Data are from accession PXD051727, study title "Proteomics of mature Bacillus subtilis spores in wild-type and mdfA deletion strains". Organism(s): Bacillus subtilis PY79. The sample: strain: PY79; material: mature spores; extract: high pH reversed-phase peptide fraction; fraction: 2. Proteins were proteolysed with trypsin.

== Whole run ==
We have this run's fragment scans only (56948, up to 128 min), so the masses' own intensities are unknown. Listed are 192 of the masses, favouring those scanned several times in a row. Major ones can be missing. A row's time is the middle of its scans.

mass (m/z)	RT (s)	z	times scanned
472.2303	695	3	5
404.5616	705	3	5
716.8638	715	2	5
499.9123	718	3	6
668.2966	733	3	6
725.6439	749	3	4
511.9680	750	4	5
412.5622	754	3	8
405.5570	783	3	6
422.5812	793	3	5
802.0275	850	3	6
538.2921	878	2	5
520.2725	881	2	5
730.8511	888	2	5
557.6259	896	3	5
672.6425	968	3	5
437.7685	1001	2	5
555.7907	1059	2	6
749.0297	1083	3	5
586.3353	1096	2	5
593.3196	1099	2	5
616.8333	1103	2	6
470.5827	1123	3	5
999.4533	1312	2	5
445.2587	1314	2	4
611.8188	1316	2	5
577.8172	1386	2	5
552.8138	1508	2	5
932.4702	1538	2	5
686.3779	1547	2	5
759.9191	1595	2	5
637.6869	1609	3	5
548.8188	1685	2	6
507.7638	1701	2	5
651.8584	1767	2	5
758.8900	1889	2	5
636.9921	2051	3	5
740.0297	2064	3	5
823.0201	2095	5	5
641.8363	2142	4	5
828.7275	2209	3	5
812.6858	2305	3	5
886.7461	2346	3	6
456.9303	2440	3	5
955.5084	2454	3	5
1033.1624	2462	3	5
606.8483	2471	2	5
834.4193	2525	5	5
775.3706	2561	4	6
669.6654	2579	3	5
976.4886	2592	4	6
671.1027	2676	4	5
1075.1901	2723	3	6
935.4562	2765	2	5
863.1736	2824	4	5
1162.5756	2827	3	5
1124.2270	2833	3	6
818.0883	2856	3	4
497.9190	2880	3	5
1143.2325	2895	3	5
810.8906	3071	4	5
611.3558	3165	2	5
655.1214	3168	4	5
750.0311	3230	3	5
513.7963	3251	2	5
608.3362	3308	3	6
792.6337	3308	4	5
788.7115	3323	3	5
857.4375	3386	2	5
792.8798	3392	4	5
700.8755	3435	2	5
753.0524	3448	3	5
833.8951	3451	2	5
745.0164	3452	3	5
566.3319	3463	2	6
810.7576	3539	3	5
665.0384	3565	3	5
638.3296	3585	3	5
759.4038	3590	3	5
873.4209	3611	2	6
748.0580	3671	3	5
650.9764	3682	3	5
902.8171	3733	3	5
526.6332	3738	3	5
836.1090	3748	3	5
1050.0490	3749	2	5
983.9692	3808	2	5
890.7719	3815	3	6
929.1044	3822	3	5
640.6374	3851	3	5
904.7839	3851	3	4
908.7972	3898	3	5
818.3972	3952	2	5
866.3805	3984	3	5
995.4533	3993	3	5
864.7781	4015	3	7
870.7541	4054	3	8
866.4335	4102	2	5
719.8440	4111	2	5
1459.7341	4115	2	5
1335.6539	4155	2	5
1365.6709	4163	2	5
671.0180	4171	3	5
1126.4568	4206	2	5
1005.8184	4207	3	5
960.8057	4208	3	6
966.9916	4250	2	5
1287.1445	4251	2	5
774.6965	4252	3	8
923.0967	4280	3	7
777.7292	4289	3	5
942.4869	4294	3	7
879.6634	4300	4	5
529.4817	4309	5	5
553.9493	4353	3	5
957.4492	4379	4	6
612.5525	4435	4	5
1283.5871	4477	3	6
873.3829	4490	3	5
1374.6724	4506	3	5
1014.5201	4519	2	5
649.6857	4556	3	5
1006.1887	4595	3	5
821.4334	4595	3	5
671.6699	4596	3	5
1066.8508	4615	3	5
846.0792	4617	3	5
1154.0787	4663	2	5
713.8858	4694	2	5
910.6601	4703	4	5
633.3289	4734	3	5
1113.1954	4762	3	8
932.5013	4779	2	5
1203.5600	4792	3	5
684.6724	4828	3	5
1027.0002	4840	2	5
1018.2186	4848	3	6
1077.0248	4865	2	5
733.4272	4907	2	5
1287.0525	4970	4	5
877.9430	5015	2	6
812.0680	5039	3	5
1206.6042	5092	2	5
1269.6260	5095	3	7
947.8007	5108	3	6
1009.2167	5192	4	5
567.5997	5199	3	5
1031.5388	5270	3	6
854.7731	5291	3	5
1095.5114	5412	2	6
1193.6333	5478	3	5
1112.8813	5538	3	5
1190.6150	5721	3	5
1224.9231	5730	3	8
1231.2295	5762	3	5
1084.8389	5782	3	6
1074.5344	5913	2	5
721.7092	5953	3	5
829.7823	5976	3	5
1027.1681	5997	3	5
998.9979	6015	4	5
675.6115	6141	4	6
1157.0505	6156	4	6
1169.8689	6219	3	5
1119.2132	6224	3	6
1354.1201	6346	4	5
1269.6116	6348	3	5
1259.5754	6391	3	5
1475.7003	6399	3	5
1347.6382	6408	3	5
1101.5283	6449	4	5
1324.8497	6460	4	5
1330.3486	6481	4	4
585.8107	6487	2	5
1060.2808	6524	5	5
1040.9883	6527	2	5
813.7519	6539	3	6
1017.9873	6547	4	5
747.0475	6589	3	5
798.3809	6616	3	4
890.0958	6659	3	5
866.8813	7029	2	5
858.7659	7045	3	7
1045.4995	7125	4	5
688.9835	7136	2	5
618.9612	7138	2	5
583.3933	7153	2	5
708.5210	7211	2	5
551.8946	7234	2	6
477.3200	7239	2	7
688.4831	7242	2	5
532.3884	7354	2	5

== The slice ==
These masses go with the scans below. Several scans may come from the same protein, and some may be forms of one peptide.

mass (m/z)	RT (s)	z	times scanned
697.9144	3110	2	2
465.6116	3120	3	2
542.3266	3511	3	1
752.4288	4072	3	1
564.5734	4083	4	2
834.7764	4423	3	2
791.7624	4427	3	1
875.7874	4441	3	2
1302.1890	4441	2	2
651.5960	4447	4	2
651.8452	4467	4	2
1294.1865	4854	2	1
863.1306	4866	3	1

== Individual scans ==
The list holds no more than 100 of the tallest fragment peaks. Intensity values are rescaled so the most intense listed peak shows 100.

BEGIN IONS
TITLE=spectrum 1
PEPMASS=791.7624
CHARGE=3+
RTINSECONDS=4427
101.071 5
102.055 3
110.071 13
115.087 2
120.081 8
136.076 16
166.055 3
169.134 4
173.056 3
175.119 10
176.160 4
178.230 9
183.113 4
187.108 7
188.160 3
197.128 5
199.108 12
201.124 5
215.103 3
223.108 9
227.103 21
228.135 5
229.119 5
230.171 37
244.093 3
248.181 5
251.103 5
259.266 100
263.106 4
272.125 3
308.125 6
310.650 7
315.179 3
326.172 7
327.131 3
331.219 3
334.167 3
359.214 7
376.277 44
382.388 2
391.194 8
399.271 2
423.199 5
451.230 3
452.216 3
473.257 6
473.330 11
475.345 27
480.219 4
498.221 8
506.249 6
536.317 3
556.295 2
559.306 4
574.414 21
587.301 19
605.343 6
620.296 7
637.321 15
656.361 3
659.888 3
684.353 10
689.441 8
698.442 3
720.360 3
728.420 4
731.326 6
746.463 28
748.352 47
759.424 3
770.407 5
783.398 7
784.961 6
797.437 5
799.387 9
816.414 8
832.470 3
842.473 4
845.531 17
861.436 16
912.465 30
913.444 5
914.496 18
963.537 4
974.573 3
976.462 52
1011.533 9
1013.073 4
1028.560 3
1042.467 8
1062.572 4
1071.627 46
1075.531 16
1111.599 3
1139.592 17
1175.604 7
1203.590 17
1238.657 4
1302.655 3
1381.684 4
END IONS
Explained peaks:
376.277  y1 +K[+229.1629]
475.345  y2 +V
574.414  y3 +V
689.441  y4 +D
746.463  y5 +G
845.531  y6 +V
974.573  y7 +E
1071.627  y8 +P
536.317  y8(2+)
359.214  b1 +[+229.1629]-E
506.249  b2 +M[+15.9949]
620.296  b3 +N
748.352  b4 +Q
861.436  b5 +I
976.462  b6 +D
1075.531  b7 +V
1203.590  b8 +Q
1302.655  b9 +V
556.295  b3-CH4SO
684.353  b4-CH4SO
731.326  b4-NH3
797.437  b5-CH4SO
912.465  b6-CH4SO
1011.533  b7-CH4SO
1139.592  b8-CH4SO
1238.657  b9-CH4SO
331.219  a1
720.360  a4
272.125  internal-VGD
326.172  internal-VPE
498.221  internal-PEVGD
101.071  imm. Q
102.055  imm. E
230.171  tag ion
Possible peptides:
* [+229.1629]-EM[+15.9949]NQIDVQVPEVGDVVK[+229.1629] (99%)
Source protein: Small ribosomal subunit protein bS1 homolog (ypfD, P38494)

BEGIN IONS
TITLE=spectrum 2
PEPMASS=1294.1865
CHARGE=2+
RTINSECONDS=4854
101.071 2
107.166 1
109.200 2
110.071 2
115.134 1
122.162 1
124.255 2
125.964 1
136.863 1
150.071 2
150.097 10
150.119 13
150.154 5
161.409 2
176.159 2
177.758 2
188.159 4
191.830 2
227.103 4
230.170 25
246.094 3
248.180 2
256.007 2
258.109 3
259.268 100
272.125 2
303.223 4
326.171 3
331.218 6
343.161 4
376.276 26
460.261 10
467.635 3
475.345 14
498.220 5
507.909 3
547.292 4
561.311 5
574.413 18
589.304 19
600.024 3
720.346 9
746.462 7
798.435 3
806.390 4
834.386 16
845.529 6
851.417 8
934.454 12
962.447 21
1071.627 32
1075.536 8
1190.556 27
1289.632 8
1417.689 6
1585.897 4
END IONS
Compared with scan 1, this peptide measures about 214.09 Da heavier. Shared peaks include scan 1's y1, y2, y3, y5, y6 and y8. Moved by the same mass: scan 1's b2 to 720.346 (b4 here), b3 to 834.386 (b5 here), b4 to 962.447 (b6 here), b5 to 1075.536 (b7 here), b6 to 1190.556 (b8 here).
Explained peaks:
376.276  y1 +K[+229.1629]
475.345  y2 +V
574.413  y3 +V
746.462  y5 +GD
845.529  y6 +V
1071.627  y8 +PE
331.218  b1 +[+229.1629]-T
460.261  b2 +E
589.304  b3 +E
720.346  b4 +M
834.386  b5 +N
962.447  b6 +Q
1075.536  b7 +I
1190.556  b8 +D
1289.632  b9 +V
1417.689  b10 +Q
303.223  a1
561.311  a3
806.390  a5
934.454  a6
227.103  internal-PE
272.125  internal-VGD
326.171  internal-VPE
343.161  internal-DVQ
498.220  internal-PEVGD
101.071  imm. Q
230.170  tag ion
Possible peptides:
* [+229.1629]-TEEMNQIDVQVPEVGDVVK[+229.1629] (99%)
Source protein: Small ribosomal subunit protein bS1 homolog (ypfD, P38494)

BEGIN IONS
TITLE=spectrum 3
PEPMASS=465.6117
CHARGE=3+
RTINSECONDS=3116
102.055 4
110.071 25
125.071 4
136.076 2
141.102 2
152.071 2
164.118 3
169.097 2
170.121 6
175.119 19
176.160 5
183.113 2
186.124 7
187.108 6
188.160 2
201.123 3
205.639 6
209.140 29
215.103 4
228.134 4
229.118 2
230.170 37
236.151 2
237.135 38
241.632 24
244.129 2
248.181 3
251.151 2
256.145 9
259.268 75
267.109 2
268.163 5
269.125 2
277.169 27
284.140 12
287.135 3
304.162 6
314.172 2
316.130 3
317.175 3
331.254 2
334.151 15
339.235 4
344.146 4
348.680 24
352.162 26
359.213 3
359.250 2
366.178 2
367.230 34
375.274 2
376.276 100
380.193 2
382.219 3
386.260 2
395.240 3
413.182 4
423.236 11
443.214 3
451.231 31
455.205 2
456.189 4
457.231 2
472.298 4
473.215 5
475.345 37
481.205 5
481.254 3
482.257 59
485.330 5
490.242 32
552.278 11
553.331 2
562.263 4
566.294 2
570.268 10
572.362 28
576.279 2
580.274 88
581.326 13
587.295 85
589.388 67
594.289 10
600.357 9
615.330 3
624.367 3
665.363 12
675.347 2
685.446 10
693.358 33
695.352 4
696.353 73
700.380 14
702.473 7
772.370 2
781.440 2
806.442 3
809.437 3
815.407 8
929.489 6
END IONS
Explained peaks:
376.276  y1 +K[+229.1629]
475.345  y2 +V
589.388  y3 +N
702.473  y4 +I
237.135  b2 +HV
352.162  b3 +D
451.231  b4 +V
580.274  b5 +E
693.358  b6 +I
806.442  b7 +I
359.250  y1-NH3
572.362  y3-NH3
685.446  y4-NH3
334.151  b3-H2O
562.263  b5-H2O
675.347  b6-H2O
209.140  a2
423.236  a4
552.278  a5
665.363  a6
187.108  internal-VD-CO
201.123  internal-VE-CO
215.103  internal-VD
228.134  internal-IN
229.118  internal-VE
314.172  internal-VDV
344.146  internal-DVE
443.214  internal-VDVE
457.231  internal-DVEI
102.055  imm. E
110.071  imm. H
230.170  tag ion
Possible peptides:
* HVDVEIINVK[+229.1629] (50%)
* HVDVEILNVK[+229.1629] (50%)
The I/L forms fit the peaks equally well.
Source protein: Small ribosomal subunit protein bS1 homolog (ypfD, P38494)

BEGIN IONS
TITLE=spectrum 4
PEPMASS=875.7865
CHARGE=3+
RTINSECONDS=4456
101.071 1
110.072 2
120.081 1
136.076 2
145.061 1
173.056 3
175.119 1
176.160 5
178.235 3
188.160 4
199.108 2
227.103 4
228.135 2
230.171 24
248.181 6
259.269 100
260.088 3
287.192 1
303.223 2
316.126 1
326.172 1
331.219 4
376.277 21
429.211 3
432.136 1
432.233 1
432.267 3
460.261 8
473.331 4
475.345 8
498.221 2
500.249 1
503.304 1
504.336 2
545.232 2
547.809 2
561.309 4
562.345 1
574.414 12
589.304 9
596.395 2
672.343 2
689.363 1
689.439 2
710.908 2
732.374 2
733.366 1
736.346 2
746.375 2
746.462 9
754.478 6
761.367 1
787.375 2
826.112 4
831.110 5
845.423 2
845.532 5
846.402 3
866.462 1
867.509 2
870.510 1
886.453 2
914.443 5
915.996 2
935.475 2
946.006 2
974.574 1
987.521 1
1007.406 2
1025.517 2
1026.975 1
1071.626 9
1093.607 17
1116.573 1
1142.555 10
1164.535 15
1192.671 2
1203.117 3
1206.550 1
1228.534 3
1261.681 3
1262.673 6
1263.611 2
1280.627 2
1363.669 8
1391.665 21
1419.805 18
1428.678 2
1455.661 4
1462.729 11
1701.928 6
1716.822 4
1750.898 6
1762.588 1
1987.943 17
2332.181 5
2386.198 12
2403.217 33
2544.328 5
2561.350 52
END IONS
Relative to scan 2, the neutral mass is about 37.98 Da heavier. Shared peaks include that scan's b1, b2, b3, y1, y2, y3, y5 and y6.
Explained peaks:
376.277  y1 +K[+229.1629]
475.345  y2 +V
574.414  y3 +V
689.439  y4 +D
746.462  y5 +G
845.532  y6 +V
1093.607  y8 +PE[+21.9819]
1192.671  y9 +V
1419.805  y11 +VQ
331.219  b1 +[+229.1629]-T
460.261  b2 +E
589.304  b3 +E
736.346  b4 +M[+15.9949]
1206.550  b8
672.343  b4-CH4SO
914.443  b6-CH4SO
1142.555  b8-CH4SO
1716.822  b13-CH4SO
1987.943  b16-CH4SO
303.223  a1
432.267  a2
561.309  a3
101.071  imm. Q
230.171  tag ion
Possible peptides:
* [+229.1629]-TEEM[+15.9949]NQIDVQVPEVGDVVK[+229.1629] with a sodium ion in place of a proton (+21.982 Da) (unlocalised) (90%)
Source protein: Small ribosomal subunit protein bS1 homolog (ypfD, P38494)

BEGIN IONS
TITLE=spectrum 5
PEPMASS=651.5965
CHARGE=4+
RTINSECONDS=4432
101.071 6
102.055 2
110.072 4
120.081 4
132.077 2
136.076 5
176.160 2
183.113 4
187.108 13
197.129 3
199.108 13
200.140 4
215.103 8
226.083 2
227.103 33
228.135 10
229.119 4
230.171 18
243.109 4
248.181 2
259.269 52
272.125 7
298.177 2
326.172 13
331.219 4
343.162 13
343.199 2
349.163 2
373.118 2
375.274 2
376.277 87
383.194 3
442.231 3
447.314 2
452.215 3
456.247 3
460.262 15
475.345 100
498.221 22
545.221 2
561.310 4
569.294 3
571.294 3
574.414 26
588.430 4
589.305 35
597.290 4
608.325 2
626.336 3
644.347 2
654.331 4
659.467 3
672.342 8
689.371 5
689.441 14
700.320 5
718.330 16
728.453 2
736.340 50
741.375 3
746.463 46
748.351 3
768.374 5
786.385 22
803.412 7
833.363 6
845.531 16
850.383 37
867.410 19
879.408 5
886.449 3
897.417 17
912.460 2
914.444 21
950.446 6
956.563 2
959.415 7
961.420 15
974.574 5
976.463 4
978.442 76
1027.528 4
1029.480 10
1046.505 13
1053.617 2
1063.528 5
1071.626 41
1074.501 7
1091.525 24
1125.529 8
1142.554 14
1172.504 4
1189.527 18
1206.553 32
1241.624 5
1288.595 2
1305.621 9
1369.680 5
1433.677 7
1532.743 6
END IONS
Compared with scan 2, this peptide measures about 16.00 Da heavier. The peaks in common include scan 2's b2, b3, y1, y2, y3, y5, y6 and y8. Shifted by that mass: that scan's b4 to 736.340, b5 to 850.383, b6 to 978.442, b7 to 1091.525, b8 to 1206.553.
Explained peaks:
376.277  y1 +K[+229.1629]
475.345  y2 +V
574.414  y3 +V
689.441  y4 +D
746.463  y5 +G
845.531  y6 +V
974.574  y7 +E
1071.626  y8 +P
331.219  b1 +[+229.1629]-T
460.262  b2 +E
589.305  b3 +E
736.340  b4 +M[+15.9949]
850.383  b5 +N
978.442  b6 +Q
1091.525  b7 +I
1206.553  b8 +D
1305.621  b9 +V
1433.677  b10 +Q
1532.743  b11 +V
728.453  y5-H2O
956.563  y7-H2O
1053.617  y8-H2O
571.294  b3-H2O
672.342  b4-CH4SO
718.330  b4-H2O
786.385  b5-CH4SO
833.363  b5-NH3
914.444  b6-CH4SO
961.420  b6-NH3
1027.528  b7-CH4SO
1074.501  b7-NH3
1142.554  b8-CH4SO
1189.527  b8-NH3
1241.624  b9-CH4SO
1288.595  b9-NH3
1369.680  b10-CH4SO
561.310  a3
950.446  a6
1063.528  a7
187.108  internal-DV-CO
197.129  internal-VP
199.108  internal-PE-CO
200.140  internal-VQ-CO
215.103  internal-DV
227.103  internal-PE
228.135  internal-VQ
229.119  internal-ID
243.109  internal-NQ
272.125  internal-VGD
326.172  internal-VPE
343.162  internal-DVQ
383.194  internal-PEVG
442.231  internal-DVQV
456.247  internal-QIDV
498.221  internal-PEVGD
597.290  internal-PEVGDV
101.071  imm. Q
102.055  imm. E
230.171  tag ion
Possible peptides:
* [+229.1629]-TEEM[+15.9949]NQIDVQVPEVGDVVK[+229.1629] (99%)
Source protein: Small ribosomal subunit protein bS1 homolog (ypfD, P38494)

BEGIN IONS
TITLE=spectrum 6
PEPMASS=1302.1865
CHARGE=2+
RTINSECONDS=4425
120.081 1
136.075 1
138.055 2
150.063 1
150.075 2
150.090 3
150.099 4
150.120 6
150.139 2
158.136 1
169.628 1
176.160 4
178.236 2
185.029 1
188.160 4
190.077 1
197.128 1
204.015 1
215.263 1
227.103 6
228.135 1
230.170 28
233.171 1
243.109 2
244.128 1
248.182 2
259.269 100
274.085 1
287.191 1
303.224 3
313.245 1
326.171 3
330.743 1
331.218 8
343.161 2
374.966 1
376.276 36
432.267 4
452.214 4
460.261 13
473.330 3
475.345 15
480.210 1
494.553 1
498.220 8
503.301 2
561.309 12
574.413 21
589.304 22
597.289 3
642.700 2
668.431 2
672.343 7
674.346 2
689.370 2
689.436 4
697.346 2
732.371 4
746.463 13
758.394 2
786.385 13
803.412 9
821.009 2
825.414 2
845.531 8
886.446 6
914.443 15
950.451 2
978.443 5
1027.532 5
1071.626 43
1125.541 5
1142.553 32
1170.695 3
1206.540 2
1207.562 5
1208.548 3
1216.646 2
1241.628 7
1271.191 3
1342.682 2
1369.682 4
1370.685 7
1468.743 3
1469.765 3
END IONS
The same neutral mass as scan 5, at another charge and at about the same time. Recurring here: scan 5's b6, y1, y2, y3, y4, y5, y6 and y8.
Explained peaks:
376.276  y1 +K[+229.1629]
475.345  y2 +V
574.413  y3 +V
689.436  y4 +D
746.463  y5 +G
845.531  y6 +V
1071.626  y8 +PE
1170.695  y9 +V
331.218  b1 +[+229.1629]-T
460.261  b2 +E
589.304  b3 +E
978.443  b6 +M[+15.9949]NQ
672.343  b4-CH4SO
786.385  b5-CH4SO
914.443  b6-CH4SO
1027.532  b7-CH4SO
1142.553  b8-CH4SO
1241.628  b9-CH4SO
1369.682  b10-CH4SO
1468.743  b11-CH4SO
303.224  a1
432.267  a2
561.309  a3
950.451  a6
326.171  internal-VPE
343.161  internal-DVQ
498.220  internal-PEVGD
597.289  internal-PEVGDV
230.170  tag ion
Possible peptides:
* [+229.1629]-TEEM[+15.9949]NQIDVQVPEVGDVVK[+229.1629] (99%)
Source protein: Small ribosomal subunit protein bS1 homolog (ypfD, P38494)

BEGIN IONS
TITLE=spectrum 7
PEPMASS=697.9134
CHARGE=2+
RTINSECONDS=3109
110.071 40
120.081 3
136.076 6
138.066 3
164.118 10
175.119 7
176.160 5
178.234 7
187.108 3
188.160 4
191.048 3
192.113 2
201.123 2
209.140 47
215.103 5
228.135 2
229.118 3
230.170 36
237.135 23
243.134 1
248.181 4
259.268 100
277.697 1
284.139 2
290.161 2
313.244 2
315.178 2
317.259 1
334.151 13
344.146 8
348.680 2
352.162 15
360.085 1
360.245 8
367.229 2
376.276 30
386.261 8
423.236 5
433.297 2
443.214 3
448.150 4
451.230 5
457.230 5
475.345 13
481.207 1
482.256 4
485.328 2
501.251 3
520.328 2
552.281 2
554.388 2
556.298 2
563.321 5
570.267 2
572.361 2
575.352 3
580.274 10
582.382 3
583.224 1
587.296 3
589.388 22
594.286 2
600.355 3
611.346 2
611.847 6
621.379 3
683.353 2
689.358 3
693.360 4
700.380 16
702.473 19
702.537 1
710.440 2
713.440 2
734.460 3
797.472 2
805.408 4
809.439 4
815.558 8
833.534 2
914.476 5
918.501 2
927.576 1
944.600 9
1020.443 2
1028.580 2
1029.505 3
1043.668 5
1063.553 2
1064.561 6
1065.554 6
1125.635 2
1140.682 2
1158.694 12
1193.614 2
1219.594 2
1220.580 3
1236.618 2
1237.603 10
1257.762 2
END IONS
Explained peaks:
376.276  y1 +K[+229.1629]
475.345  y2 +V
589.388  y3 +N
702.473  y4 +I
815.558  y5 +I
944.600  y6 +E
1043.668  y7 +V
1158.694  y8 +D
1257.762  y9 +V
237.135  b2 +HV
352.162  b3 +D
451.230  b4 +V
580.274  b5 +E
693.360  b6 +I
572.361  y3-NH3
927.576  y6-NH3
1140.682  y8-H2O
334.151  b3-H2O
209.140  a2
423.236  a4
552.281  a5
187.108  internal-VD-CO
201.123  internal-VE-CO
215.103  internal-VD
228.135  internal-IN
229.118  internal-VE
243.134  internal-EI
344.146  internal-DVE
443.214  internal-VDVE
457.230  internal-DVEI
110.071  imm. H
230.170  tag ion
Possible peptides:
* HVDVEIINVK[+229.1629] (50%)
* HVDVEILNVK[+229.1629] (50%)
The I/L forms fit the peaks equally well.
Source protein: Small ribosomal subunit protein bS1 homolog (ypfD, P38494)

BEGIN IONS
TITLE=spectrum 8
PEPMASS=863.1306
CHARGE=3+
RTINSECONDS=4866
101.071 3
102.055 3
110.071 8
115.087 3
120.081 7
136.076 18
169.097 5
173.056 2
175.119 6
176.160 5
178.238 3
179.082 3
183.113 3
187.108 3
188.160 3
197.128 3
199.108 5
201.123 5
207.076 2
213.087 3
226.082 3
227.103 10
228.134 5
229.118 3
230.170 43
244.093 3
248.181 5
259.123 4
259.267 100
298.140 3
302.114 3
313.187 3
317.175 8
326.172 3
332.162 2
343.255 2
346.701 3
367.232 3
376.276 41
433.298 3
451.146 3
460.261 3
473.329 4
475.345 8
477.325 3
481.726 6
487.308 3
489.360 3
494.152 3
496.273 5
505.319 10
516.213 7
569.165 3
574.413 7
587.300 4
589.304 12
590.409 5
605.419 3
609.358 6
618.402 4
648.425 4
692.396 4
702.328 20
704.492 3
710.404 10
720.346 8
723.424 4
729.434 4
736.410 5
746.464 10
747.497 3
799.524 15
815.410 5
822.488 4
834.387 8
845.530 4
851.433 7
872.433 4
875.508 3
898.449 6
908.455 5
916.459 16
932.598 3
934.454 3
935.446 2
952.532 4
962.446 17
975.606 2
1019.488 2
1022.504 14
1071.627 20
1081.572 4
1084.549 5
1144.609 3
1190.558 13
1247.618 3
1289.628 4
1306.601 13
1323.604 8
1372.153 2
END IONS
The same neutral mass as scan 2, in a different charge state and at about the same time. The peaks in common include scan 2's b8, b9, y1, y2, y3, y5, y6 and y8.
Explained peaks:
376.276  y1 +K[+229.1629]
475.345  y2 +V
574.413  y3 +V
746.464  y5 +GD
845.530  y6 +V
1071.627  y8 +PE
460.261  b2 +[+229.1629]-TE
589.304  b3 +E
720.346  b4 +M
834.387  b5 +N
962.446  b6 +Q
1190.558  b8 +ID
1289.628  b9 +V
729.434  y5-NH3
702.328  b4-H2O
934.454  a6
326.172  internal-VPE
101.071  imm. Q
102.055  imm. E
230.170  tag ion
Possible peptides:
* [+229.1629]-TEEMNQIDVQVPEVGDVVK[+229.1629] (99%)
Source protein: Small ribosomal subunit protein bS1 homolog (ypfD, P38494)

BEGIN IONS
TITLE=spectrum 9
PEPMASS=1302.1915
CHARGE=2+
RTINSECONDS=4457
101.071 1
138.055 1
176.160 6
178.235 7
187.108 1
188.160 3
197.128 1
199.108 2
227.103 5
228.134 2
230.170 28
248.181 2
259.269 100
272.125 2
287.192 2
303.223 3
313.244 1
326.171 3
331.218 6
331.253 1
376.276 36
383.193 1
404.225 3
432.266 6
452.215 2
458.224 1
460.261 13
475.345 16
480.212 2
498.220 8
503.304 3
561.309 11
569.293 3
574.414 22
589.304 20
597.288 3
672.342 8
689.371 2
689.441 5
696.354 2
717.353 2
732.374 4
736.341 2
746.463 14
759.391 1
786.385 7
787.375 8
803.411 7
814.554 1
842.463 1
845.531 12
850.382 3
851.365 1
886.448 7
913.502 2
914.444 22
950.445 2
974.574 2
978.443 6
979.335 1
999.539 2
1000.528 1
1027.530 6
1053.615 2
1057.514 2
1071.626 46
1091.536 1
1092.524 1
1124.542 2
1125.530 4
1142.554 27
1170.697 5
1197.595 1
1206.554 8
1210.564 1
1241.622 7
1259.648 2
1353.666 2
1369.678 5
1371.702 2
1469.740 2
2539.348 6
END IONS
The same precursor as scan 6. The peaks in common include that scan's y1, y2, y3, y4, y5, y6, y8 and y9.
Explained peaks:
376.276  y1 +K[+229.1629]
475.345  y2 +V
574.414  y3 +V
689.441  y4 +D
746.463  y5 +G
845.531  y6 +V
974.574  y7 +E
1071.626  y8 +P
1170.697  y9 +V
331.218  b1 +[+229.1629]-T
460.261  b2 +E
589.304  b3 +E
736.341  b4 +M[+15.9949]
850.382  b5 +N
978.443  b6 +Q
1206.554  b8 +ID
1053.615  y8-H2O
672.342  b4-CH4SO
786.385  b5-CH4SO
914.444  b6-CH4SO
1027.530  b7-CH4SO
1142.554  b8-CH4SO
1241.622  b9-CH4SO
1369.678  b10-CH4SO
303.223  a1
432.266  a2
561.309  a3
950.445  a6
197.128  internal-VP
199.108  internal-PE-CO
227.103  internal-PE
228.134  internal-VQ
272.125  internal-VGD
326.171  internal-VPE
383.193  internal-PEVG
498.220  internal-PEVGD
597.288  internal-PEVGDV
101.071  imm. Q
230.170  tag ion
Possible peptides:
* [+229.1629]-TEEM[+15.9949]NQIDVQVPEVGDVVK[+229.1629] (99%)
Source protein: Small ribosomal subunit protein bS1 homolog (ypfD, P38494)

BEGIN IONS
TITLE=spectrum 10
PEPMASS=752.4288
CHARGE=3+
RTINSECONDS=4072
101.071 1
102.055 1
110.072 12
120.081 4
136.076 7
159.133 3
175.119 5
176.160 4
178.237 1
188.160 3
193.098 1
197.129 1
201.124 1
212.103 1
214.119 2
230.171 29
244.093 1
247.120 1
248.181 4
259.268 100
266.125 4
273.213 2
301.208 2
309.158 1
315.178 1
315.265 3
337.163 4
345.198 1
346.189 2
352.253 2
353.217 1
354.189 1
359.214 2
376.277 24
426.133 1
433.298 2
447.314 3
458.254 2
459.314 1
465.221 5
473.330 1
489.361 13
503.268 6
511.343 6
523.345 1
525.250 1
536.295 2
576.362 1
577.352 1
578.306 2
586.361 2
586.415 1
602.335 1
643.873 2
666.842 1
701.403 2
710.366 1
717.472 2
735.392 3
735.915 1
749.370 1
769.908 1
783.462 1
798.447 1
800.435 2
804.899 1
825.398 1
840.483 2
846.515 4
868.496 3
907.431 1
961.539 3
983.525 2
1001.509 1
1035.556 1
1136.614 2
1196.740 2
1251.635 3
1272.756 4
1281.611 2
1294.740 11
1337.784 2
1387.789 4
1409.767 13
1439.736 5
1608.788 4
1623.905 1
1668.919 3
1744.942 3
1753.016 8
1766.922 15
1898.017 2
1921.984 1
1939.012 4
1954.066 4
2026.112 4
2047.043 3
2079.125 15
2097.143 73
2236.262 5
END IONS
Explained peaks:
376.277  y1 +K[+229.1629]
489.361  y2 +L
717.472  y4 +LD
846.515  y5 +E
983.525  y6 +D[+21.9819]
1753.016  y11
301.208  b1 +[+229.1629]-A
503.268  b3 +SD
602.335  b4 +V
701.403  b5 +V
1272.756  b8 +K[+229.1629]VD
1409.767  b9 +D[+21.9819]
769.908  b10(2+) +E
1766.922  b12 +LD
868.496  y11-NH3(2+)
273.213  a1
102.055  imm. E
230.171  tag ion
Possible peptides:
* [+229.1629]-ASDVVK[+229.1629]VDDELDLK[+229.1629] with a sodium ion in place of a proton (+21.982 Da); the site is not settled (90%)
Source protein: Small ribosomal subunit protein bS1 homolog (ypfD, P38494)

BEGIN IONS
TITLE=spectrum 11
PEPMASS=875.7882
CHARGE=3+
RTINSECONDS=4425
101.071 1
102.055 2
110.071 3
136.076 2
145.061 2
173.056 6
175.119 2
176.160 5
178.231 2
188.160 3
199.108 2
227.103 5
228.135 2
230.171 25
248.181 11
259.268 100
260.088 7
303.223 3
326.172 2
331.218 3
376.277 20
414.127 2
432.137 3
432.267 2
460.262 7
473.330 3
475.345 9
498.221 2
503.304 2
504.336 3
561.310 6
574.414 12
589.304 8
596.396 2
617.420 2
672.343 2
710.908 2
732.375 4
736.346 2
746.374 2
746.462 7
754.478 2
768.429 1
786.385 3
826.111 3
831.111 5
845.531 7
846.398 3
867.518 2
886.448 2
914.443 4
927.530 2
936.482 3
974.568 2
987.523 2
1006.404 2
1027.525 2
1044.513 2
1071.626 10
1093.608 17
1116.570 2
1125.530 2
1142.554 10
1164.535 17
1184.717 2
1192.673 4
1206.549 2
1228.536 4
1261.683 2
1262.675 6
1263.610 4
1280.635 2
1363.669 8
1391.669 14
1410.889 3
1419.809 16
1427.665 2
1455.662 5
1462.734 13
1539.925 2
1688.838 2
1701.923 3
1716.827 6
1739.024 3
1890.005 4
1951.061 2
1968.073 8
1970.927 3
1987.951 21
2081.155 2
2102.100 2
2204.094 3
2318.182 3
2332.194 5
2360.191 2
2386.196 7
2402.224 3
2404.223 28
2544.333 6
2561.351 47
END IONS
The same precursor as scan 4. Shared peaks include scan 4's y1, y2, y3, y5, y6, y8, y9 and y11.
Explained peaks:
376.277  y1 +K[+229.1629]
475.345  y2 +V
574.414  y3 +V
746.462  y5 +GD
845.531  y6 +V
1093.608  y8 +PE[+21.9819]
1192.673  y9 +V
1419.809  y11 +VQ
1890.005  y15
331.218  b1 +[+229.1629]-T
460.262  b2 +E
589.304  b3 +E
736.346  b4 +M[+15.9949]
1206.549  b8
2102.100  y17-CH4SO
672.343  b4-CH4SO
786.385  b5-CH4SO
914.443  b6-CH4SO
1027.525  b7-CH4SO
1142.554  b8-CH4SO
1716.827  b13-CH4SO
1987.951  b16-CH4SO
303.223  a1
432.267  a2
561.310  a3
101.071  imm. Q
102.055  imm. E
230.171  tag ion
Possible peptides:
* [+229.1629]-TEEM[+15.9949]NQIDVQVPEVGDVVK[+229.1629] with a sodium ion in place of a proton (+21.982 Da) (unlocalised) (90%)
Source protein: Small ribosomal subunit protein bS1 homolog (ypfD, P38494)

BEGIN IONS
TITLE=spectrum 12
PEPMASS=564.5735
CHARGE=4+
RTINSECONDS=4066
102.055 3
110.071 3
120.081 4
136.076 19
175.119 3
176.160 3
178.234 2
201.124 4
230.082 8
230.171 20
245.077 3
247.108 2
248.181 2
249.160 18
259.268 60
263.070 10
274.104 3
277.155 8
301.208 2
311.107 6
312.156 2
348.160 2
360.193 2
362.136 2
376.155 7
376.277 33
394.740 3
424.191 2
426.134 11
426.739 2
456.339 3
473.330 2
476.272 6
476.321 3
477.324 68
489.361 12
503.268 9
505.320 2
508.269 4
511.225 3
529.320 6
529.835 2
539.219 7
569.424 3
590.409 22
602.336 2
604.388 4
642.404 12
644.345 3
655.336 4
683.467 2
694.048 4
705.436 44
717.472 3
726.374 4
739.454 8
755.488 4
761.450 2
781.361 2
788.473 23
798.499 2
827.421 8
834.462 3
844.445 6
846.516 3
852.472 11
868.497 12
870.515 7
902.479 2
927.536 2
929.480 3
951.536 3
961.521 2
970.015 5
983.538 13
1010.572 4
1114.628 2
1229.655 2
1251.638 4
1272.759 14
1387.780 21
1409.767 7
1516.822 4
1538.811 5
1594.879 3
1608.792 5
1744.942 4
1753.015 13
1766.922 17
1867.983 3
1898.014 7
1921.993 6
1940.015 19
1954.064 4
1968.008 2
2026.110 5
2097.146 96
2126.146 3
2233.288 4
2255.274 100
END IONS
Same neutral mass as scan 10, in a different charge state and at about the same time. A modification may sit on another residue here, which would move the fragments between the two sites. The peaks in common include scan 10's b3, b4, b8, b12, y1, y2, y4 and y11.
Explained peaks:
376.277  y1 +K[+229.1629]
489.361  y2 +L
604.388  y3 +D
717.472  y4 +L
868.497  y5 +E[+21.9819]
1753.015  y11
301.208  b1 +[+229.1629]-A
503.268  b3 +SD
602.336  b4 +V
529.835  b6(2+) +VK[+229.1629]
1272.759  b8 +VD
1387.780  b9 +D
1538.811  b10 +E[+21.9819]
1766.922  b12 +LD
2255.274  prec
230.171  tag ion
Possible peptides:
* [+229.1629]-ASDVVK[+229.1629]VDDELDLK[+229.1629] with a sodium ion in place of a proton (+21.982 Da); the site is not settled (90%)
Source protein: Small ribosomal subunit protein bS1 homolog (ypfD, P38494)

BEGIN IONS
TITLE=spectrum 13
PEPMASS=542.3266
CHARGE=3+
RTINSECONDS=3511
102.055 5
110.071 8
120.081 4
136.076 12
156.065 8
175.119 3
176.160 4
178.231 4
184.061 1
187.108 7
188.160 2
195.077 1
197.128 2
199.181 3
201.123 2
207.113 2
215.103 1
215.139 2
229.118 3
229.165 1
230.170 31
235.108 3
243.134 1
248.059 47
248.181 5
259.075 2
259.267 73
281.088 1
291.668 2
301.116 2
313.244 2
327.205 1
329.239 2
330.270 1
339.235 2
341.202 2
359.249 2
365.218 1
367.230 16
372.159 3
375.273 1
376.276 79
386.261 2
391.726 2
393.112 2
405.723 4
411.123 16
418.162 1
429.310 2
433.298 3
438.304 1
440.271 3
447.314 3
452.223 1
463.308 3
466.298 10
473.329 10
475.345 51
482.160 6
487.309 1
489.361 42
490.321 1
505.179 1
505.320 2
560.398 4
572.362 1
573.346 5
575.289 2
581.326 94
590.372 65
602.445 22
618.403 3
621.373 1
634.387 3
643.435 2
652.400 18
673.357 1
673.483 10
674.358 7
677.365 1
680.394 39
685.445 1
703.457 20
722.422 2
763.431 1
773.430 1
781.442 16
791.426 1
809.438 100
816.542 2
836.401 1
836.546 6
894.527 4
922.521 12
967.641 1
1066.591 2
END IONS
Explained peaks:
376.276  y1 +K[+229.1629]
475.345  y2 +V
590.372  y3 +N[+0.9840]
703.457  y4 +I
816.542  y5 +I
367.230  b1 +[+229.1629]-H
466.298  b2 +V
581.326  b3 +D
680.394  b4 +V
809.438  b5 +E
922.521  b6 +I
359.249  y1-NH3
572.362  y3-H2O
573.346  y3-NH3
685.445  y4-H2O
791.426  b5-H2O
339.235  a1
438.304  a2
652.400  a4
781.442  a5
894.527  a6
187.108  internal-VD-CO
201.123  internal-VE-CO
215.103  internal-VD
215.139  internal-EI-CO
229.118  internal-VE
243.134  internal-EI
102.055  imm. E
110.071  imm. H
230.170  tag ion
Possible peptides:
* [+229.1629]-HVDVEIIN[+0.9840]VK[+229.1629] (50%)
* [+229.1629]-HVDVEILN[+0.9840]VK[+229.1629] (50%)
The I/L forms fit the peaks equally well.
Source protein: Small ribosomal subunit protein bS1 homolog (ypfD, P38494)

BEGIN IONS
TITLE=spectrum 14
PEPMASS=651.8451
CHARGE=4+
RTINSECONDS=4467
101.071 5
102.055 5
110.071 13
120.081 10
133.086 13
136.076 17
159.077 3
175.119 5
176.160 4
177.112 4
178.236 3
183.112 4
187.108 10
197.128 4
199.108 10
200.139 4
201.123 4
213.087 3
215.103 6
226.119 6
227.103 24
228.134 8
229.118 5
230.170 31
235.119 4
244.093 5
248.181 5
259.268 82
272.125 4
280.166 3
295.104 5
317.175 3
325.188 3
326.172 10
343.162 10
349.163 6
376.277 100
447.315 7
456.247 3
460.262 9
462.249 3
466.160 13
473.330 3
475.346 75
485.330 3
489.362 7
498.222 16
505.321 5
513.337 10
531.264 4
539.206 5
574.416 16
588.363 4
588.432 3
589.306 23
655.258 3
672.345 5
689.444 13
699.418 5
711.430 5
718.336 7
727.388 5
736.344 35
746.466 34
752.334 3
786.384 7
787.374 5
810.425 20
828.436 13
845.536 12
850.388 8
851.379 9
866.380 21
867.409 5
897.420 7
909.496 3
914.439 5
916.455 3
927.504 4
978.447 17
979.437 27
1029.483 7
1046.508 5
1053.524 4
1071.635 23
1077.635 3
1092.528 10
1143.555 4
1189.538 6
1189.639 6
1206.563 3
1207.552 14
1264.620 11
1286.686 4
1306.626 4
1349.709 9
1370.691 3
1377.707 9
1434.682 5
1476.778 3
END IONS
Explained peaks:
376.277  y1 +K[+229.1629]
475.346  y2 +V
574.416  y3 +V
689.444  y4 +D
746.466  y5 +G
845.536  y6 +V
1071.635  y8 +PE
699.418  y11(2+) +VQV
460.262  b2 +[+229.1629]-TE
589.306  b3 +E
736.344  b4 +M[+15.9949]
850.388  b5 +N
979.437  b6 +Q[+0.9840]
1092.528  b7 +I
1207.552  b8 +D
1306.626  b9 +V
1434.682  b10 +Q
672.345  b4-CH4SO
718.336  b4-H2O
786.384  b5-CH4SO
1189.538  b8-H2O
187.108  internal-DV-CO
197.128  internal-VP
199.108  internal-PE-CO
200.139  internal-VQ-CO
201.123  internal-ID-CO
215.103  internal-DV
227.103  internal-PE
228.134  internal-VQ
229.118  internal-ID
244.093  internal-NQ[+0.9840]
272.125  internal-VGD
325.188  internal-QVP
326.172  internal-VPE
343.162  internal-DVQ
456.247  internal-IDVQ
498.222  internal-PEVGD
101.071  imm. Q
102.055  imm. E
230.170  tag ion
Possible peptides:
* [+229.1629]-TEEM[+15.9949]NQ[+0.9840]IDVQVPEVGDVVK[+229.1629] (40%)
* [+229.1629]-TEEM[+15.9949]N[+0.9840]QIDVQVPEVGDVVK[+229.1629] (40%)
* [+229.1629]-TEEM[+15.9949]NQIDVQVPEVGDVVK[+229.1629] isolated at M+1 (10%)
Source protein: Small ribosomal subunit protein bS1 homolog (ypfD, P38494)

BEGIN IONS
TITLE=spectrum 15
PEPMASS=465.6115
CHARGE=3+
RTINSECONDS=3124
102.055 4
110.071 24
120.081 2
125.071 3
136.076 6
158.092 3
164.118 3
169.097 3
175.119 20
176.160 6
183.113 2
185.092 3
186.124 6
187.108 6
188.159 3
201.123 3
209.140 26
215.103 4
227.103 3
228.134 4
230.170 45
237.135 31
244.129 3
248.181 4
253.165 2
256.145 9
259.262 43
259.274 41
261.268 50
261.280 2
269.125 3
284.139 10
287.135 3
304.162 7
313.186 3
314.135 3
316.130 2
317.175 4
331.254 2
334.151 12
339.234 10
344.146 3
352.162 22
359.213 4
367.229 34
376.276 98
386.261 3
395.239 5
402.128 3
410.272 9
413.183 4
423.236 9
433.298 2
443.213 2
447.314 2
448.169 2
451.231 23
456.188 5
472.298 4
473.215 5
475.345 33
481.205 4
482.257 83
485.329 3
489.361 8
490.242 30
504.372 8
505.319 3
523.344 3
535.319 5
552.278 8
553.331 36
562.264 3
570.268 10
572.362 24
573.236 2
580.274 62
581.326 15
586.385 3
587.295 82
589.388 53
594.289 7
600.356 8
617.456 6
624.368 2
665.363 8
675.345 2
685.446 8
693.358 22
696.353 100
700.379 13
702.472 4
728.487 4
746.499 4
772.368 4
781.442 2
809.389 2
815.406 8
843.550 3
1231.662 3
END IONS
Explained peaks:
376.276  y1 +K[+229.1629]
475.345  y2 +V
589.388  y3 +N
702.472  y4 +I
237.135  b2 +HV
352.162  b3 +D
451.231  b4 +V
580.274  b5 +E
693.358  b6 +I
572.362  y3-NH3
685.446  y4-NH3
334.151  b3-H2O
562.264  b5-H2O
675.345  b6-H2O
209.140  a2
423.236  a4
552.278  a5
665.363  a6
344.146  internal-DVE
443.213  internal-VDVE
102.055  imm. E
110.071  imm. H
230.170  tag ion
Possible peptides:
* HVDVEIINVK[+229.1629] (50%)
* HVDVEILNVK[+229.1629] (50%)
The I/L forms fit the peaks equally well.
Source protein: Small ribosomal subunit protein bS1 homolog (ypfD, P38494)

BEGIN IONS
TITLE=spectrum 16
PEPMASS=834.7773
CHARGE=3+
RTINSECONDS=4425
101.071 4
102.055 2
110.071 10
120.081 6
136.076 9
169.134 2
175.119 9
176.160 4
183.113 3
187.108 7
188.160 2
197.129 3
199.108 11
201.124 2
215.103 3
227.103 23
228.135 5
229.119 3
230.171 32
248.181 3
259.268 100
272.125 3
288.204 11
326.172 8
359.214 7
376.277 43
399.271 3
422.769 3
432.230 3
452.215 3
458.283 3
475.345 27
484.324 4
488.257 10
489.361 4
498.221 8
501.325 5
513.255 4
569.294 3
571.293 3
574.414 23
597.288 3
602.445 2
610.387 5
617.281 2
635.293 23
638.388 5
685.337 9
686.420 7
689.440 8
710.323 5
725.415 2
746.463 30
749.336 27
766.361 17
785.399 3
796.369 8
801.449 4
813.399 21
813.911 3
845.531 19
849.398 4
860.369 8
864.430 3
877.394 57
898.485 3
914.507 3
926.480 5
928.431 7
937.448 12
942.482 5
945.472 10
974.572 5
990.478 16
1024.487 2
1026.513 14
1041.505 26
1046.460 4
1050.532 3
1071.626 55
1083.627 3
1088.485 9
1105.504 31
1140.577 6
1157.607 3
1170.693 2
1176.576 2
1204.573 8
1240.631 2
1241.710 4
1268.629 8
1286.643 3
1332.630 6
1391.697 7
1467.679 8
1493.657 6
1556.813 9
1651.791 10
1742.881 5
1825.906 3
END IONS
Relative to scan 5, the neutral mass is about 101.05 Da lighter. Recurring here: that scan's y1, y2, y3, y4, y5, y6, y7 and y8. Shifted by that mass: that scan's b2 to 359.214 (b1 here), b3 to 488.257 (b2 here), b4 to 635.293 (b3 here), b5 to 749.336 (b4 here), b6 to 877.394 (b5 here).
Explained peaks:
376.277  y1 +K[+229.1629]
475.345  y2 +V
574.414  y3 +V
689.440  y4 +D
746.463  y5 +G
845.531  y6 +V
974.572  y7 +E
1071.626  y8 +P
1170.693  y9 +V
359.214  b1 +[+229.1629]-E
488.257  b2 +E
635.293  b3 +M[+15.9949]
749.336  b4 +N
877.394  b5 +Q
990.478  b6 +I
1105.504  b7 +D
1204.573  b8 +V
1332.630  b9 +Q
571.293  b3-CH4SO
617.281  b3-H2O
685.337  b4-CH4SO
813.399  b5-CH4SO
860.369  b5-NH3
926.480  b6-CH4SO
1041.505  b7-CH4SO
1088.485  b7-NH3
1140.577  b8-CH4SO
1268.629  b9-CH4SO
849.398  a5
1176.576  a8
169.134  internal-VP-CO
187.108  internal-DV-CO
197.129  internal-VP
199.108  internal-PE-CO
201.124  internal-ID-CO
215.103  internal-DV
227.103  internal-PE
228.135  internal-VQ
229.119  internal-ID
272.125  internal-VGD
326.172  internal-VPE
498.221  internal-PEVGD
597.288  internal-PEVGDV
101.071  imm. Q
102.055  imm. E
230.171  tag ion
Possible peptides:
* [+229.1629]-EEM[+15.9949]NQIDVQVPEVGDVVK[+229.1629] (99%)
Source protein: Small ribosomal subunit protein bS1 homolog (ypfD, P38494)

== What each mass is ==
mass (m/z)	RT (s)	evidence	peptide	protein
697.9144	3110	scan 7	HVDVEIINVK[+229.1629] (I or L uncertain)	ypfD
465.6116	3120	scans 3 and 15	HVDVEIINVK[+229.1629] (I or L uncertain)	ypfD
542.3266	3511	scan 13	[+229.1629]-HVDVEIIN[+0.9840]VK[+229.1629] (I or L uncertain)	ypfD
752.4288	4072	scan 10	[+229.1629]-ASDVVK[+229.1629]VDDELDLK[+229.1629] with a sodium ion in place of a proton (+21.982 Da); the site is not settled	ypfD
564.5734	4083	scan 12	[+229.1629]-ASDVVK[+229.1629]VDDELDLK[+229.1629] with a sodium ion in place of a proton (+21.982 Da) (unlocalised)	ypfD
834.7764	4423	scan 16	[+229.1629]-EEM[+15.9949]NQIDVQVPEVGDVVK[+229.1629]	ypfD
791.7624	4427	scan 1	[+229.1629]-EM[+15.9949]NQIDVQVPEVGDVVK[+229.1629]	ypfD
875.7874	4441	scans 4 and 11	[+229.1629]-TEEM[+15.9949]NQIDVQVPEVGDVVK[+229.1629] with a sodium ion in place of a proton (+21.982 Da) (unlocalised)	ypfD
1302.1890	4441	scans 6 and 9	[+229.1629]-TEEM[+15.9949]NQIDVQVPEVGDVVK[+229.1629]	ypfD
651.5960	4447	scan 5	[+229.1629]-TEEM[+15.9949]NQIDVQVPEVGDVVK[+229.1629]	ypfD
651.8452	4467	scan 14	[+229.1629]-TEEM[+15.9949]NQ[+0.9840]IDVQVPEVGDVVK[+229.1629] (modification uncertain)	ypfD
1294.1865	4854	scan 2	[+229.1629]-TEEMNQIDVQVPEVGDVVK[+229.1629]	ypfD
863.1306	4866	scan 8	[+229.1629]-TEEMNQIDVQVPEVGDVVK[+229.1629]	ypfD

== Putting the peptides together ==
- Scans 1, 2, 3, 4, 5, 6, 7, 8, 9, 10, 11, 12, 13, 14, 15 and 16: 5 peptides of Small ribosomal subunit protein bS1 homolog (ypfD, P38494). These scans cover residues 2-20, 30-39 and 57-70 of its 382 residues.